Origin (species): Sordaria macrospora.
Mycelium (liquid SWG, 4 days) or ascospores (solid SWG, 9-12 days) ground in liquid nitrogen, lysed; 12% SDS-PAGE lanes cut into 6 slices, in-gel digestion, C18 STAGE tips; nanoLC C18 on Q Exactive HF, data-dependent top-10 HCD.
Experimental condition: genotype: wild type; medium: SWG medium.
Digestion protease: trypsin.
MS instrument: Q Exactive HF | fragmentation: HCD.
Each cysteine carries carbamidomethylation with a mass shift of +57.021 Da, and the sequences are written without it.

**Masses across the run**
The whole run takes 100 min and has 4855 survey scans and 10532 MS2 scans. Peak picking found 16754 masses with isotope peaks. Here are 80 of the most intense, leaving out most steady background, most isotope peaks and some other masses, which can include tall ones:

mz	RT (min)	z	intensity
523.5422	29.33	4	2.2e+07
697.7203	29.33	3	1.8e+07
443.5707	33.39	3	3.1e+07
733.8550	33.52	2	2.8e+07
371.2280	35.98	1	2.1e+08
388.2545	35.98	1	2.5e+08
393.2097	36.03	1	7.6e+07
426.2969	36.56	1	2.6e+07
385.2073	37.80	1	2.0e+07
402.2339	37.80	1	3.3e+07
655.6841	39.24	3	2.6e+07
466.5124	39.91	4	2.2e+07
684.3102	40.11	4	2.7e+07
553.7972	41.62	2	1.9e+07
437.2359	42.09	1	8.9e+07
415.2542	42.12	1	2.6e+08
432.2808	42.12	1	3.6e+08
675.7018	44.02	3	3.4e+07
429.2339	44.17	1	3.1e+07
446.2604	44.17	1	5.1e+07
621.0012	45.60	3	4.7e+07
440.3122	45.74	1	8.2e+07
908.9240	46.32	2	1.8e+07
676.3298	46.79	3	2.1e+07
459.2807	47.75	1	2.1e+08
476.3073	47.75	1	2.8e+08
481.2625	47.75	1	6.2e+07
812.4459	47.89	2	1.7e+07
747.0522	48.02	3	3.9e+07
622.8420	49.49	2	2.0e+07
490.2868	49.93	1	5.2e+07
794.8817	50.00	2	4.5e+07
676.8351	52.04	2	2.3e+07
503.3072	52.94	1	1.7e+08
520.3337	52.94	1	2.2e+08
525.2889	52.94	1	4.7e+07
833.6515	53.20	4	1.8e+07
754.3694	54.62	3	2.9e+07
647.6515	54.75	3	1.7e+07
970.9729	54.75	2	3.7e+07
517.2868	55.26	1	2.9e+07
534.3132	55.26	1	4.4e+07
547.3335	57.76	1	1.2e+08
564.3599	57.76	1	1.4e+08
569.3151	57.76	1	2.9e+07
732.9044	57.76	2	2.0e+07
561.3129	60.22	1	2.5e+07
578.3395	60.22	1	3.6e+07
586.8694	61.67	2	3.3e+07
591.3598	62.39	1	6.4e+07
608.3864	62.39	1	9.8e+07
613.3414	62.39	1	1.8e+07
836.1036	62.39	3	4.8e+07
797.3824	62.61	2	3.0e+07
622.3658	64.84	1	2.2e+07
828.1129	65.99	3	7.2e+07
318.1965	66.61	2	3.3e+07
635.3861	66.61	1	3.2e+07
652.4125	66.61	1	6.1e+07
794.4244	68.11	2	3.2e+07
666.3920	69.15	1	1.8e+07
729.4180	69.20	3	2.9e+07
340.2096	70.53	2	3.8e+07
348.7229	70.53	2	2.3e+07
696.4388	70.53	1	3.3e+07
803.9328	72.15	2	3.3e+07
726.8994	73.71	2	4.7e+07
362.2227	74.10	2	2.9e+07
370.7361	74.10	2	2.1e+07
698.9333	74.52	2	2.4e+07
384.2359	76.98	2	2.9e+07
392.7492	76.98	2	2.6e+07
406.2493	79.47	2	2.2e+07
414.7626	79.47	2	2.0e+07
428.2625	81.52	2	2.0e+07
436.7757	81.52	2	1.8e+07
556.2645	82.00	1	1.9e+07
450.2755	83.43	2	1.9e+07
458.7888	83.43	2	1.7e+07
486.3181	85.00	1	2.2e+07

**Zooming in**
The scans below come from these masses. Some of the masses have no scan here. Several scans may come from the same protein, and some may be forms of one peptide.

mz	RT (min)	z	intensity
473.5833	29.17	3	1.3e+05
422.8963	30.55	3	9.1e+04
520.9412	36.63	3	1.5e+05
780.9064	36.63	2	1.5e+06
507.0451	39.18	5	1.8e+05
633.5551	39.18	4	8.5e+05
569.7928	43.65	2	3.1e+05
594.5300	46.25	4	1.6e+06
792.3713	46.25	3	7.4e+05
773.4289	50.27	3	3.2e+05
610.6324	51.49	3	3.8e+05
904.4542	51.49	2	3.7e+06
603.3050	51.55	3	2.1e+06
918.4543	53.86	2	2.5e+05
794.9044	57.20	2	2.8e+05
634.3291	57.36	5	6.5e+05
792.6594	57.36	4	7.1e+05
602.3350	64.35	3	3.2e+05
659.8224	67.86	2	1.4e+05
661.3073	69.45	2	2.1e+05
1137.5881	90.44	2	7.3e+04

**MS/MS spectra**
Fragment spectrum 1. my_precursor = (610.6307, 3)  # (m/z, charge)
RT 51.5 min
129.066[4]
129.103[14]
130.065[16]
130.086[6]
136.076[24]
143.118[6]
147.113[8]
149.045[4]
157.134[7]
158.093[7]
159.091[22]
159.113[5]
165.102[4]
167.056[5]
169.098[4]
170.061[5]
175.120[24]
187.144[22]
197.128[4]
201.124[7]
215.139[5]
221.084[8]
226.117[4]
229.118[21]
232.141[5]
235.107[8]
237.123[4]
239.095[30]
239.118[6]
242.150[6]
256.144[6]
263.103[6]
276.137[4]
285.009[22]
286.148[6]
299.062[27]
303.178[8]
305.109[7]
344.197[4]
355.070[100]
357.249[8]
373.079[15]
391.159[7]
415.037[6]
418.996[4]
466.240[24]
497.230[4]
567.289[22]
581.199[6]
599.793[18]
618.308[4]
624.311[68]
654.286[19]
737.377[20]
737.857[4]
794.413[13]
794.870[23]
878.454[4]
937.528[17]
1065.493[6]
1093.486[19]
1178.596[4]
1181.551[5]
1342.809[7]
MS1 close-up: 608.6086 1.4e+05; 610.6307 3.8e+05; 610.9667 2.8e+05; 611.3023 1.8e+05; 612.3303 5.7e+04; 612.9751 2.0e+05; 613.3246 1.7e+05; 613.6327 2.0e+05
Peak assignments: 175.12 y_1 | 232.14 y_2 | 303.18 y_3 | 466.24 y_4 | 567.29 y_5 | 624.31 y_6 | 794.41 y_8 | 794.87 y_15^2+ | 129.07 b_2 | 242.15 b_3 | 654.29 b_6 | 1093.49 b_11 | 158.09 y_1-17 | 286.15 y_3-17 | 1065.49 a_11 | 136.08 immonium Y
Leading candidate: GAIDFQPPSTGLGTYAGR + a sodium ion in place of a proton (+21.982 Da) (site open) [probable]

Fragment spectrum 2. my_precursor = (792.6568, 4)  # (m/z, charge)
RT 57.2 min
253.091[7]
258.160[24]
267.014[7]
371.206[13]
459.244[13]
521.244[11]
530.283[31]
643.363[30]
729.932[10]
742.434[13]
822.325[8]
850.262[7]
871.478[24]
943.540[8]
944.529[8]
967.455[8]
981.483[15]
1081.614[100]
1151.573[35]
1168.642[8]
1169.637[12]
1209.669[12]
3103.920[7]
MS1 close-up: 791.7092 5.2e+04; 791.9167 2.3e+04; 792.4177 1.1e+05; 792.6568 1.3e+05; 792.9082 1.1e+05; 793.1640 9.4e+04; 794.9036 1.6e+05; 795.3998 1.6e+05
Peak assignments: 459.24 y_3 | 530.28 y_4 | 643.36 y_5 | 742.43 y_6 | 871.48 y_7 | 1081.61 y_9 | 1209.67 y_10 | 371.21 b_3 | 981.48 b_9 | 1151.57 b_11 | 253.09 internal HD
Leading candidate: AIWVATHDSIGLGEDGPTHQPIEVLAHFR picked at isotope +1 [probable]

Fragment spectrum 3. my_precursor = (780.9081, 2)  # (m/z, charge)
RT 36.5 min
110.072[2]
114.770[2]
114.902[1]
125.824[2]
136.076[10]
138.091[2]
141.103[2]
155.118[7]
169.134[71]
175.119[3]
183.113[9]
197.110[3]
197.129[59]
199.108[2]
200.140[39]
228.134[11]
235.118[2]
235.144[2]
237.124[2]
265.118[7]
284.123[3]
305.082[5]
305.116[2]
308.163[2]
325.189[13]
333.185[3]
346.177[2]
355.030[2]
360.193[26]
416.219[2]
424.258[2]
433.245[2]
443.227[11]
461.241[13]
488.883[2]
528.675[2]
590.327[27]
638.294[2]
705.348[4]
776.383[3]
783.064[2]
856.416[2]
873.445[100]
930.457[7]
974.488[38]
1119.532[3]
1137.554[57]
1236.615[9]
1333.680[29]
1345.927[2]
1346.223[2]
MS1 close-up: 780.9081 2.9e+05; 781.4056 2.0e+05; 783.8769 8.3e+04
Peak assignments: 175.12 y_1 | 333.19 y_3 | 590.33 y_6 | 705.35 y_7 | 776.38 y_8 | 873.45 y_9 | 974.49 y_10 | 1137.55 y_11 | 1236.62 y_12 | 1333.68 y_13 | 228.13 b_2 | 325.19 b_3 | 424.26 b_4 | 856.42 y_9-17 | 1119.53 y_11-18 | 308.16 b_3-17 | 200.14 a_2 | 169.13 internal PV-28 | 197.13 internal PV | 199.11 internal TP | 237.12 internal YT-28 | 265.12 internal YT | 284.12 internal PAD | 360.19 internal PVY | 461.24 internal PVYT | 136.08 immonium Y
Leading candidate: NLPVYTPADSAVASR [confident]

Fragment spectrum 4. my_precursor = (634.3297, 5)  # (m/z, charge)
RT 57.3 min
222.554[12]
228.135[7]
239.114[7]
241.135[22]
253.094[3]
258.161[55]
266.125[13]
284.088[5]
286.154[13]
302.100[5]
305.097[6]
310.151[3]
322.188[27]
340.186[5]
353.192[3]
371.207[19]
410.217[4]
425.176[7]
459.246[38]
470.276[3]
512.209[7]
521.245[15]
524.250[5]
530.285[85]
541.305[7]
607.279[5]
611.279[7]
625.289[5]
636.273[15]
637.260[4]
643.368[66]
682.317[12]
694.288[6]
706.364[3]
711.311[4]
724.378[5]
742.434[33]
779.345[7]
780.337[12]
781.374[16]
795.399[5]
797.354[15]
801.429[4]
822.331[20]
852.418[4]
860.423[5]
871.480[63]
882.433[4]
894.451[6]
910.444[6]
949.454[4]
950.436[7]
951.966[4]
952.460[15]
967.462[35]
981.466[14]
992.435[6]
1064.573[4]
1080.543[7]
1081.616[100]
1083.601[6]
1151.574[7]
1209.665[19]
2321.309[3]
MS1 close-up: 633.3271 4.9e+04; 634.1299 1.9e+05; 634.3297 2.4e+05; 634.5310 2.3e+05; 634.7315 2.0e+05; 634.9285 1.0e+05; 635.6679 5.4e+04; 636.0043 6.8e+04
Peak assignments: 322.19 y_2 | 459.25 y_3 | 530.29 y_4 | 643.37 y_5 | 742.43 y_6 | 871.48 y_7 | 1081.62 y_9 | 1209.67 y_10 | 801.43 y_14^2+ | 951.97 y_17^2+ | 371.21 b_3 | 470.28 b_4 | 541.31 b_5 | 894.45 b_8 | 981.47 b_9 | 1151.57 b_11 | 860.42 b_17^2+ | 1064.57 y_9-17 | 353.19 b_3-18 | 228.14 internal GLG | 239.11 internal TH | 253.09 internal HD | 258.16 internal WV-28 | 266.13 internal HQ | 284.09 internal GED-18 | 286.15 internal WV | 302.10 internal GED | 310.15 internal ATH | 340.19 internal PIE | 425.18 internal ATHD | 952.46 y_17^2+ iso1
Leading candidate: AIWVATHDSIGLGEDGPTHQPIEVLAHFR picked at isotope +1 [confident]

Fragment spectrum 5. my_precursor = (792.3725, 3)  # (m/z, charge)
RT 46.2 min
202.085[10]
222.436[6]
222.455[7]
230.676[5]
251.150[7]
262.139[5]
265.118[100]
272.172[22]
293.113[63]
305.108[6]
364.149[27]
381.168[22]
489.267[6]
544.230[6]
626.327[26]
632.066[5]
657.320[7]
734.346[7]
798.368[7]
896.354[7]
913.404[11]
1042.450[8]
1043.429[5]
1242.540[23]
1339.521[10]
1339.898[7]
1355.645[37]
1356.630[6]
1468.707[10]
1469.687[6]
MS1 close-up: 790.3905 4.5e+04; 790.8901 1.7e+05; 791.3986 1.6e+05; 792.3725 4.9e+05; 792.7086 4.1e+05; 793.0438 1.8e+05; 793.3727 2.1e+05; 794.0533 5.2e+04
Peak assignments: 262.14 y_2 | 489.27 y_4 | 626.33 y_5 | 798.37 y_7 | 913.40 y_8 | 1042.45 y_9 | 1242.54 y_11 | 1355.65 y_12 | 1468.71 y_13 | 293.11 b_2 | 364.15 b_3 | 265.12 a_2 | 251.15 internal HI | 381.17 internal GWH | 544.23 internal YGWH
Leading candidate: YEAYGWHILTVEDGDHNLDK [confident]

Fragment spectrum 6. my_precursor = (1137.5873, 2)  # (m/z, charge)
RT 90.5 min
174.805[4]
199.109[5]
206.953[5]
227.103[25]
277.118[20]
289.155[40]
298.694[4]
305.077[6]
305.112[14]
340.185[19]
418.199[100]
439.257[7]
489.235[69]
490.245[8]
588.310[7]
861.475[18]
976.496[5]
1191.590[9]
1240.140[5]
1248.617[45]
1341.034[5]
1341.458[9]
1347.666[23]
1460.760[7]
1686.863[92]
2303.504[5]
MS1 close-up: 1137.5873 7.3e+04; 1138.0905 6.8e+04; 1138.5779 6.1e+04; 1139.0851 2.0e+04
Peak assignments: 861.48 y_8 | 976.50 y_9 | 1191.59 y_12 | 1248.62 y_13 | 1347.67 y_14 | 1460.76 y_15 | 1686.86 y_17 | 289.16 b_2 | 418.20 b_3 | 489.24 b_4 | 588.31 b_5 | 199.11 internal PE-28 | 227.10 internal PE | 277.12 internal FE | 340.19 internal PEL | 439.26 internal VPEL
Leading candidate: [Formyl]-IFEAVPELVGGSADLTGSNLTR [possible]

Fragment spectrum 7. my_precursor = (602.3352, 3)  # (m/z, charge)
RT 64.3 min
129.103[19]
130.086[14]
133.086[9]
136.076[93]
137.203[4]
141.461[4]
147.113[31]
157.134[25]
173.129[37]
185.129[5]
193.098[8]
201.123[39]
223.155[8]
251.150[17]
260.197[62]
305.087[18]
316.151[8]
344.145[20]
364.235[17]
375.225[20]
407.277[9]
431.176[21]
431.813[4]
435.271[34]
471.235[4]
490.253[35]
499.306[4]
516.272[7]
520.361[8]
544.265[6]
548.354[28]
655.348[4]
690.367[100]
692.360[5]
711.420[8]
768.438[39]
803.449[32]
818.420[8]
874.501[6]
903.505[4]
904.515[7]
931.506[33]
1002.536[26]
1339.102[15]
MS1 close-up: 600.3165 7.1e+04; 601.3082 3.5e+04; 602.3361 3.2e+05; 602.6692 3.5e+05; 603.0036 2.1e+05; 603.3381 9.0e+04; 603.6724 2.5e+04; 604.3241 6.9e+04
Peak assignments: 147.11 y_1 | 260.20 y_2 | 375.23 y_3 | 490.25 y_4 | 690.37 y_6 | 803.45 y_7 | 874.50 y_8 | 185.13 b_2 | 435.27 b_4 | 548.35 b_5 | 711.42 b_6 | 768.44 b_7 | 931.51 b_8 | 1002.54 b_9 | 129.10 y_1-18 | 130.09 y_1-17 | 157.13 a_2 | 407.28 a_4 | 520.36 a_5 | 903.51 a_8 | 173.13 internal LS-28 | 201.12 internal LS | 223.16 internal LH-28 | 251.15 internal LH | 316.15 internal SID | 344.15 internal IDD | 364.24 internal ILH | 431.18 internal SIDD | 471.24 internal HLYG | 136.08 immonium Y
Leading candidate: AILHLYGYALSIDDLK [confident]

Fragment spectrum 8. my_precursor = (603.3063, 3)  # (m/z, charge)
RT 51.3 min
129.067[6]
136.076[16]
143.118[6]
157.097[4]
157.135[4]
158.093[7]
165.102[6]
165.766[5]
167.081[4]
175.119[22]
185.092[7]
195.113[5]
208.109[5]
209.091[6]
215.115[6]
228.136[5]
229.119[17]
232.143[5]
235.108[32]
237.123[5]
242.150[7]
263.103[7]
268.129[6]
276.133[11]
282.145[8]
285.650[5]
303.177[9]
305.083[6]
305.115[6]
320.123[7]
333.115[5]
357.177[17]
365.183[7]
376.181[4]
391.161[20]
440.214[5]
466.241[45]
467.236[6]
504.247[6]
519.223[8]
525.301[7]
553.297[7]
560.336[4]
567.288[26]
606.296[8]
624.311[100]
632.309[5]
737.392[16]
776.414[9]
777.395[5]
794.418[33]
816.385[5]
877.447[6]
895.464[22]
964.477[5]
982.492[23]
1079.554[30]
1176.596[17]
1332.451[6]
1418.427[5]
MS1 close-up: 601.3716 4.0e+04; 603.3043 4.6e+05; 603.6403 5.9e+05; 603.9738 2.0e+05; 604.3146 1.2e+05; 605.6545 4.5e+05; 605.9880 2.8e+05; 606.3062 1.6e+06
Compared with scan 1, the neutral mass is about 21.97 Da lighter. Shared peaks include scan 1's b_3, y_1, y_2, y_3, y_4, y_5, y_6 and y_8. Moved by the same mass: scan 1's b_6 to 632.31.
Peak assignments: 175.12 y_1 | 232.14 y_2 | 303.18 y_3 | 466.24 y_4 | 567.29 y_5 | 624.31 y_6 | 737.39 y_7 | 794.42 y_8 | 895.46 y_9 | 982.49 y_10 | 1079.55 y_11 | 1176.60 y_12 | 129.07 b_2 | 242.15 b_3 | 357.18 b_4 | 504.25 b_5 | 632.31 b_6 | 158.09 y_1-17 | 215.12 y_2-17 | 606.30 y_6-18 | 776.41 y_8-18 | 777.40 y_8-17 | 877.45 y_9-18 | 964.48 y_10-18 | 157.10 internal PS-28 | 167.08 internal PS-18 | 185.09 internal PS | 195.11 internal PP | 228.14 internal GLG | 229.12 internal ID | 235.11 internal YA | 263.10 internal DF | 276.13 internal FQ | 282.15 internal PPS | 391.16 internal DFQ | 440.21 internal PPSTG | 553.30 internal PPSTGL | 136.08 immonium Y
Leading candidate: GAIDFQPPSTGLGTYAGR [confident]

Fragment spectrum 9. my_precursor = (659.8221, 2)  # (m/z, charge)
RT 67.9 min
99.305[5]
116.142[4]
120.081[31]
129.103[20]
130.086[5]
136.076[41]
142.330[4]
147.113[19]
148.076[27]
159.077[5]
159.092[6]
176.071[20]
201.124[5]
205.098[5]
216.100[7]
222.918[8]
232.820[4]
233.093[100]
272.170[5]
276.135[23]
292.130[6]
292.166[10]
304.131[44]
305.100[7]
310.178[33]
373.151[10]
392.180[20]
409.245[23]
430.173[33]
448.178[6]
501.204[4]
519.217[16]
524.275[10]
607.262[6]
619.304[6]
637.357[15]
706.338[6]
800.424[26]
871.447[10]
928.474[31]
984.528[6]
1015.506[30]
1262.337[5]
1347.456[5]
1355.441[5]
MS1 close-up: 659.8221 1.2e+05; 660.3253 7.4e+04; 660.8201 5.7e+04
Peak assignments: 147.11 y_1 | 310.18 y_2 | 409.25 y_3 | 524.28 y_4 | 637.36 y_5 | 800.42 y_6 | 871.45 y_7 | 928.47 y_8 | 1015.51 y_9 | 176.07 b_1 | 233.09 b_2 | 304.13 b_3 | 448.18 b_5 | 519.22 b_6 | 129.10 y_1-18 | 130.09 y_1-17 | 292.17 y_2-18 | 373.15 b_4-18 | 430.17 b_5-18 | 501.20 b_6-18 | 148.08 a_1 | 205.10 a_2 | 276.14 a_3 | 159.08 internal AS | 216.10 internal GAS | 292.13 internal GAY | 392.18 internal YLD | 120.08 immonium F | 136.08 immonium Y
Leading candidate: [Formyl]-FGASGAYLDVYK [probable]

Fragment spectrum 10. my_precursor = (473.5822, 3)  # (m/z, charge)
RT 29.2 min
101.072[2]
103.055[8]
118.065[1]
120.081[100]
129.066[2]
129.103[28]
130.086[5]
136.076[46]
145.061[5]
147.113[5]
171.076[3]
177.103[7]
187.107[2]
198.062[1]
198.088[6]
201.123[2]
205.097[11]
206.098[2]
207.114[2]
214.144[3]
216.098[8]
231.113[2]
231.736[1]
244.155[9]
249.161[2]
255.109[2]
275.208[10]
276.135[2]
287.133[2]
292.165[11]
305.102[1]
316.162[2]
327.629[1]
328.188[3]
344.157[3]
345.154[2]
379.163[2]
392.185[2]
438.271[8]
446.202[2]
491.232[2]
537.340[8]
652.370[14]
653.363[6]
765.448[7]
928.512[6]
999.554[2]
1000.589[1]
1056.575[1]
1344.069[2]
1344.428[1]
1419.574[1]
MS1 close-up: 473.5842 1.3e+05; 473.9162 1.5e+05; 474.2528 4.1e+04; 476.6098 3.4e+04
Peak assignments: 147.11 y_1 | 275.21 y_2 | 438.27 y_3 | 537.34 y_4 | 652.37 y_5 | 765.45 y_6 | 928.51 y_7 | 999.55 y_8 | 1056.58 y_9 | 205.10 b_2 | 276.14 b_3 | 129.10 y_1-18 | 130.09 y_1-17 | 345.15 b_4-18 | 177.10 a_2 | 101.07 internal GA-28 | 129.07 internal GA | 145.06 internal SG | 198.09 internal GAS-18 | 216.10 internal GAS | 287.13 internal ASGA | 292.17 internal YK | 328.19 internal LDV | 379.16 internal SGAY | 392.19 internal YLD | 120.08 immonium F | 136.08 immonium Y | 206.10 b_2 iso1
Leading candidate: FGASGAYLDVYKK [confident]

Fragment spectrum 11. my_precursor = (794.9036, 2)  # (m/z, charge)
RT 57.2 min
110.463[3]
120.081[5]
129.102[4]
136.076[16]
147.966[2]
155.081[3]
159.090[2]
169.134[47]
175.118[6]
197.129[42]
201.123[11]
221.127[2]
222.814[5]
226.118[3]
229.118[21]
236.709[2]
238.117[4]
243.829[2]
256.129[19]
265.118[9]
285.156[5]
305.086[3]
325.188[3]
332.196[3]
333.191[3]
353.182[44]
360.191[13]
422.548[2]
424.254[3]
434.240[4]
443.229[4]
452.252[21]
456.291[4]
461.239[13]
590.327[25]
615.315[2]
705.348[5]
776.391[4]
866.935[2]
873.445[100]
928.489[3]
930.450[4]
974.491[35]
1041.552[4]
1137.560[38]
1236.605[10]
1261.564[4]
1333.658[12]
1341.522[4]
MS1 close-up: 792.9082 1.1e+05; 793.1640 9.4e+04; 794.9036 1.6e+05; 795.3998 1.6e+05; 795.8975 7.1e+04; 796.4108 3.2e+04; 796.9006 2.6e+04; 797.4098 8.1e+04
Against scan 3, this peptide measures about 27.99 Da heavier. Shared peaks include scan 3's y_6, y_7, y_8, y_9, y_10, y_11, y_12 and y_13. Shifted by that mass: scan 3's b_2 to 256.13, b_3 to 353.18, b_4 to 452.25.
Peak assignments: 175.12 y_1 | 333.19 y_3 | 590.33 y_6 | 705.35 y_7 | 776.39 y_8 | 873.45 y_9 | 974.49 y_10 | 1137.56 y_11 | 1236.61 y_12 | 1333.66 y_13 | 256.13 b_2 | 353.18 b_3 | 452.25 b_4 | 615.32 b_5 | 238.12 b_2-18 | 434.24 b_4-18 | 325.19 a_3 | 424.25 a_4 | 169.13 internal PV-28 | 197.13 internal PV | 265.12 internal YT | 360.19 internal PVY | 461.24 internal PVYT | 136.08 immonium Y
Leading candidate: [Formyl]-NLPVYTPADSAVASR [probable]

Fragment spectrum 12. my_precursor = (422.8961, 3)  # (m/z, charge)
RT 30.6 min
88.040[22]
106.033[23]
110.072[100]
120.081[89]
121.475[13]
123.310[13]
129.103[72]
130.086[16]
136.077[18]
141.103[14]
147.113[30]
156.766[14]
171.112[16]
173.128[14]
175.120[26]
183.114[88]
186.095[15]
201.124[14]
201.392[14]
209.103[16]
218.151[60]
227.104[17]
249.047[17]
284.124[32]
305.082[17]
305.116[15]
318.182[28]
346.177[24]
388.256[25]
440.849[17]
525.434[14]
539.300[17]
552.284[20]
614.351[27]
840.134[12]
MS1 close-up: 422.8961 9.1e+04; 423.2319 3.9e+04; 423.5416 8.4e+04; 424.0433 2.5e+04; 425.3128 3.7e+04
Peak assignments: 147.11 y_1 | 218.15 y_2 | 388.26 y_4 | 614.35 y_6 | 552.28 b_4 | 129.10 y_1-18 | 130.09 y_1-17 | 201.12 y_2-17 | 284.12 internal PEG | 346.18 internal FTP | 120.08 immonium F
Leading candidate: KFEFTPEGIAK [confident]

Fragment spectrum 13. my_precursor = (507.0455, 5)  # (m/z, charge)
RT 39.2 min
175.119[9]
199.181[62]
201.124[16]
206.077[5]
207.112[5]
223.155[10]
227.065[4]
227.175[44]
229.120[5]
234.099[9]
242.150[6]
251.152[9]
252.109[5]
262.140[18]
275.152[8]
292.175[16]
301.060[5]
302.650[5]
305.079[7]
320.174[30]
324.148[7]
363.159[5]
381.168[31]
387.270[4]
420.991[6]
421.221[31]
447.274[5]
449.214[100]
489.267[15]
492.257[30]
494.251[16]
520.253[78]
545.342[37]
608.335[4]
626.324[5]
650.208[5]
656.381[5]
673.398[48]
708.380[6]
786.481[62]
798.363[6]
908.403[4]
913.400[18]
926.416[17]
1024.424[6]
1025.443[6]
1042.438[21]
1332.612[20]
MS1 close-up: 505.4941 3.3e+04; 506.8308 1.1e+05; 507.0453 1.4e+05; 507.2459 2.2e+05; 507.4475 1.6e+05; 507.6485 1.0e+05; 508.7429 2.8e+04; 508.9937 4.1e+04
Compared with scan 5, this peptide measures about 156.10 Da heavier. The peaks in common include that scan's y_2, y_4, y_5, y_8 and y_9. Moved by the same mass: scan 5's b_2 to 449.21 (b_3 here), b_3 to 520.25 (b_4 here).
Peak assignments: 262.14 y_2 | 489.27 y_4 | 626.32 y_5 | 913.40 y_8 | 1042.44 y_9 | 320.17 b_2 | 449.21 b_3 | 520.25 b_4 | 926.42 b_7 | 1024.42 y_9-18 | 908.40 b_7-18 | 292.18 a_2 | 421.22 a_3 | 492.26 a_4 | 201.12 internal TV | 223.16 internal HI-28 | 229.12 internal VE | 251.15 internal HI | 252.11 internal HN | 324.15 internal WH | 381.17 internal GWH | 494.25 internal GWHI
Leading candidate: RYEAYGWHILTVEDGDHNLDK [confident]
Probable second peptide in the scan: LLLQSAIVR (2+, m/z 506.83): 175.12 y_1 | 227.18 b_2 | 387.27 y_3 | 545.34 y_5 | 673.40 y_6 | 786.48 y_7

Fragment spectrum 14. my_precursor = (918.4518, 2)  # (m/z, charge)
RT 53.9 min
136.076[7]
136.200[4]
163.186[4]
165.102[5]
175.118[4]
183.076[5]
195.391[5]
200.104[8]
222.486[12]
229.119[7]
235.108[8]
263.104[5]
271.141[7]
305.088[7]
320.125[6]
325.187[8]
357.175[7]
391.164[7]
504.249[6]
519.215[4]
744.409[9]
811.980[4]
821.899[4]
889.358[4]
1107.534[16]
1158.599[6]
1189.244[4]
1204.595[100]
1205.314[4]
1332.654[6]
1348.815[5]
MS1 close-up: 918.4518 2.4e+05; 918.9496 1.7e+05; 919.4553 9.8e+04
Peak assignments: 175.12 y_1 | 1107.53 y_11 | 1204.60 y_12 | 1332.65 y_13 | 357.18 b_4 | 504.25 b_5 | 229.12 internal ID | 235.11 internal YA | 263.10 internal DF | 391.16 internal DFQ | 136.08 immonium Y
Leading candidate: GAIDFQPPS[Formyl]TGLGTYAGR [unlikely]; GAIDFQPPSTGLGT[Formyl]YAGR [unlikely]; GAIDFQPPST[Formyl]GLGTYAGR [unlikely]
These differ only in where the modification sits.

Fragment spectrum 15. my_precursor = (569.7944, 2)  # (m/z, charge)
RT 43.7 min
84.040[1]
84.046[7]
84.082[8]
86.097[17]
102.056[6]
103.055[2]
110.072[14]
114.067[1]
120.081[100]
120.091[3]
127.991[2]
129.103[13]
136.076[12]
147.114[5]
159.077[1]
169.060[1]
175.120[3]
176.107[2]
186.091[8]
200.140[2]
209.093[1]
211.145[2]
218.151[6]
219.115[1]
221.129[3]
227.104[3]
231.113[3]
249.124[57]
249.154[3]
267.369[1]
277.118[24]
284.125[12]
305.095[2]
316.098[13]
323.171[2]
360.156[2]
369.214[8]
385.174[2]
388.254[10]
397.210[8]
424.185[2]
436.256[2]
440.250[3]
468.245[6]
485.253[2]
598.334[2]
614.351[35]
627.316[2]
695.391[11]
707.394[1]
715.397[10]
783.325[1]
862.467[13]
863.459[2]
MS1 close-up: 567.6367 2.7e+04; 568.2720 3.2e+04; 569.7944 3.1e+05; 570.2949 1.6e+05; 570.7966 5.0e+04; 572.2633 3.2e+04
Relative to scan 12, the neutral mass is about 128.09 Da lighter. Shared peaks include that scan's y_1, y_2, y_4 and y_6. Shifted by that mass: that scan's b_4 to 424.19 (b_3 here).
Peak assignments: 147.11 y_1 | 218.15 y_2 | 388.25 y_4 | 614.35 y_6 | 715.40 y_7 | 862.47 y_8 | 277.12 b_2 | 424.19 b_3 | 129.10 y_1-18 | 200.14 y_2-18 | 249.12 a_2 | 209.09 internal PE-18 | 227.10 internal PE | 284.13 internal PEG | 385.17 internal TPEG | 397.21 internal PEGI | 468.25 internal PEGIA | 84.05 immonium E-18 | 84.08 immonium K-17 | 86.10 immonium L/I | 102.06 immonium E | 120.08 immonium F
Leading candidate: FEFTPEGIAK [confident]

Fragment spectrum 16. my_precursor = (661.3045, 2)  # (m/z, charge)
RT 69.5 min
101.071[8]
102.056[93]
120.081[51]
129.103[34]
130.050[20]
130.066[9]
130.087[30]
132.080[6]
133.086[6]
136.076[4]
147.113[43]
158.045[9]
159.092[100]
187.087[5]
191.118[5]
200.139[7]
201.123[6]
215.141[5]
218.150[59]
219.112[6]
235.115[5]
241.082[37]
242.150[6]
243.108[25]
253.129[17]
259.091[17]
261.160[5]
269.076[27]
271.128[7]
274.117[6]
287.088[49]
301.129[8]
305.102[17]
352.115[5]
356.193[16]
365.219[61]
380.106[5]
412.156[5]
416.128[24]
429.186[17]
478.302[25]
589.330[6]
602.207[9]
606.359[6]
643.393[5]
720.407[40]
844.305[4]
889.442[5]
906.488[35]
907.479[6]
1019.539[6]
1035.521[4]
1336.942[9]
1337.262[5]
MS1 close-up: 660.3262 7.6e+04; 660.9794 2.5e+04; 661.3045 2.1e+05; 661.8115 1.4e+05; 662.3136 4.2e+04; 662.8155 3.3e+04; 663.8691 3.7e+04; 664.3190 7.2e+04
Peak assignments: 147.11 y_1 | 218.15 y_2 | 365.22 y_3 | 478.30 y_4 | 606.36 y_5 | 720.41 y_6 | 906.49 y_7 | 1035.52 y_8 | 158.05 b_1 | 287.09 b_2 | 416.13 b_3 | 602.21 b_4 | 844.31 b_6 | 129.10 y_1-18 | 130.09 y_1-17 | 200.14 y_2-18 | 201.12 y_2-17 | 589.33 y_5-17 | 889.44 y_7-17 | 269.08 b_2-18 | 130.05 a_1 | 259.09 a_2 | 191.12 internal FA-28 | 219.11 internal FA | 242.15 internal QL | 243.11 internal NQ | 261.16 internal LF | 301.13 internal WN | 356.19 internal NQL | 429.19 internal WNQ | 101.07 immonium Q | 102.06 immonium E | 120.08 immonium F | 159.09 immonium W
Leading candidate: [Formyl]-EEEWNQLFAK [probable]

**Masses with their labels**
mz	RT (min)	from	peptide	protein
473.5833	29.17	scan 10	FGASGAYLDVYKK	Transketolase (A0A8S8ZPE7)
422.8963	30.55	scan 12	KFEFTPEGIAK	Transketolase (A0A8S8ZPE7)
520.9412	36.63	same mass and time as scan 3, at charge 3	NLPVYTPADSAVASR	Transketolase (A0A8S8ZPE7)
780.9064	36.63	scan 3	NLPVYTPADSAVASR	Transketolase (A0A8S8ZPE7)
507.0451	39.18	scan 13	RYEAYGWHILTVEDGDHNLDK	Transketolase (A0A8S8ZPE7)
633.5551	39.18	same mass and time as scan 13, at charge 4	RYEAYGWHILTVEDGDHNLDK	Transketolase (A0A8S8ZPE7)
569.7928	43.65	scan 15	FEFTPEGIAK	Transketolase (A0A8S8ZPE7)
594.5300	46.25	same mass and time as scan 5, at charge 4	YEAYGWHILTVEDGDHNLDK	Transketolase (A0A8S8ZPE7)
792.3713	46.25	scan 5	YEAYGWHILTVEDGDHNLDK	Transketolase (A0A8S8ZPE7)
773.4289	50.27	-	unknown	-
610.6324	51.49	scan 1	GAIDFQPPSTGLGTYAGR + a sodium ion in place of a proton (+21.982 Da) (site open)	Transketolase (A0A8S8ZPE7)
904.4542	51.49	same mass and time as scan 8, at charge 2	GAIDFQPPSTGLGTYAGR	Transketolase (A0A8S8ZPE7)
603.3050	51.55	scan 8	GAIDFQPPSTGLGTYAGR	Transketolase (A0A8S8ZPE7)
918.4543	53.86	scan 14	GAIDFQPPS[Formyl]TGLGTYAGR (only a guess)	Transketolase (A0A8S8ZPE7), if the peptide is right
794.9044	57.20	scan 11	[Formyl]-NLPVYTPADSAVASR	Transketolase (A0A8S8ZPE7)
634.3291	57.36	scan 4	AIWVATHDSIGLGEDGPTHQPIEVLAHFR picked at isotope +1	Transketolase (A0A8S8ZPE7)
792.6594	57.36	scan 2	AIWVATHDSIGLGEDGPTHQPIEVLAHFR picked at isotope +1	Transketolase (A0A8S8ZPE7)
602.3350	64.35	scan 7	AILHLYGYALSIDDLK	Transketolase (A0A8S8ZPE7)
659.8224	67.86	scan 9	[Formyl]-FGASGAYLDVYK	Transketolase (A0A8S8ZPE7)
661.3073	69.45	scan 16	[Formyl]-EEEWNQLFAK	Transketolase (A0A8S8ZPE7)
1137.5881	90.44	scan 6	[Formyl]-IFEAVPELVGGSADLTGSNLTR (only a guess)	Transketolase (A0A8S8ZPE7), if the peptide is right

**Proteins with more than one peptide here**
- Scans 1, 2, 3, 4, 5, 7, 8, 9, 10, 11, 12, 13, 15 and 16: 11 peptides of Transketolase (SMACR_04018, A0A8S8ZPE7). These scans cover residues 77-92, 208-228, 310-319, 346-360, 394-411, 463-491 and 637-659 of its 686 residues. Scans 6 and 14 may belong here too.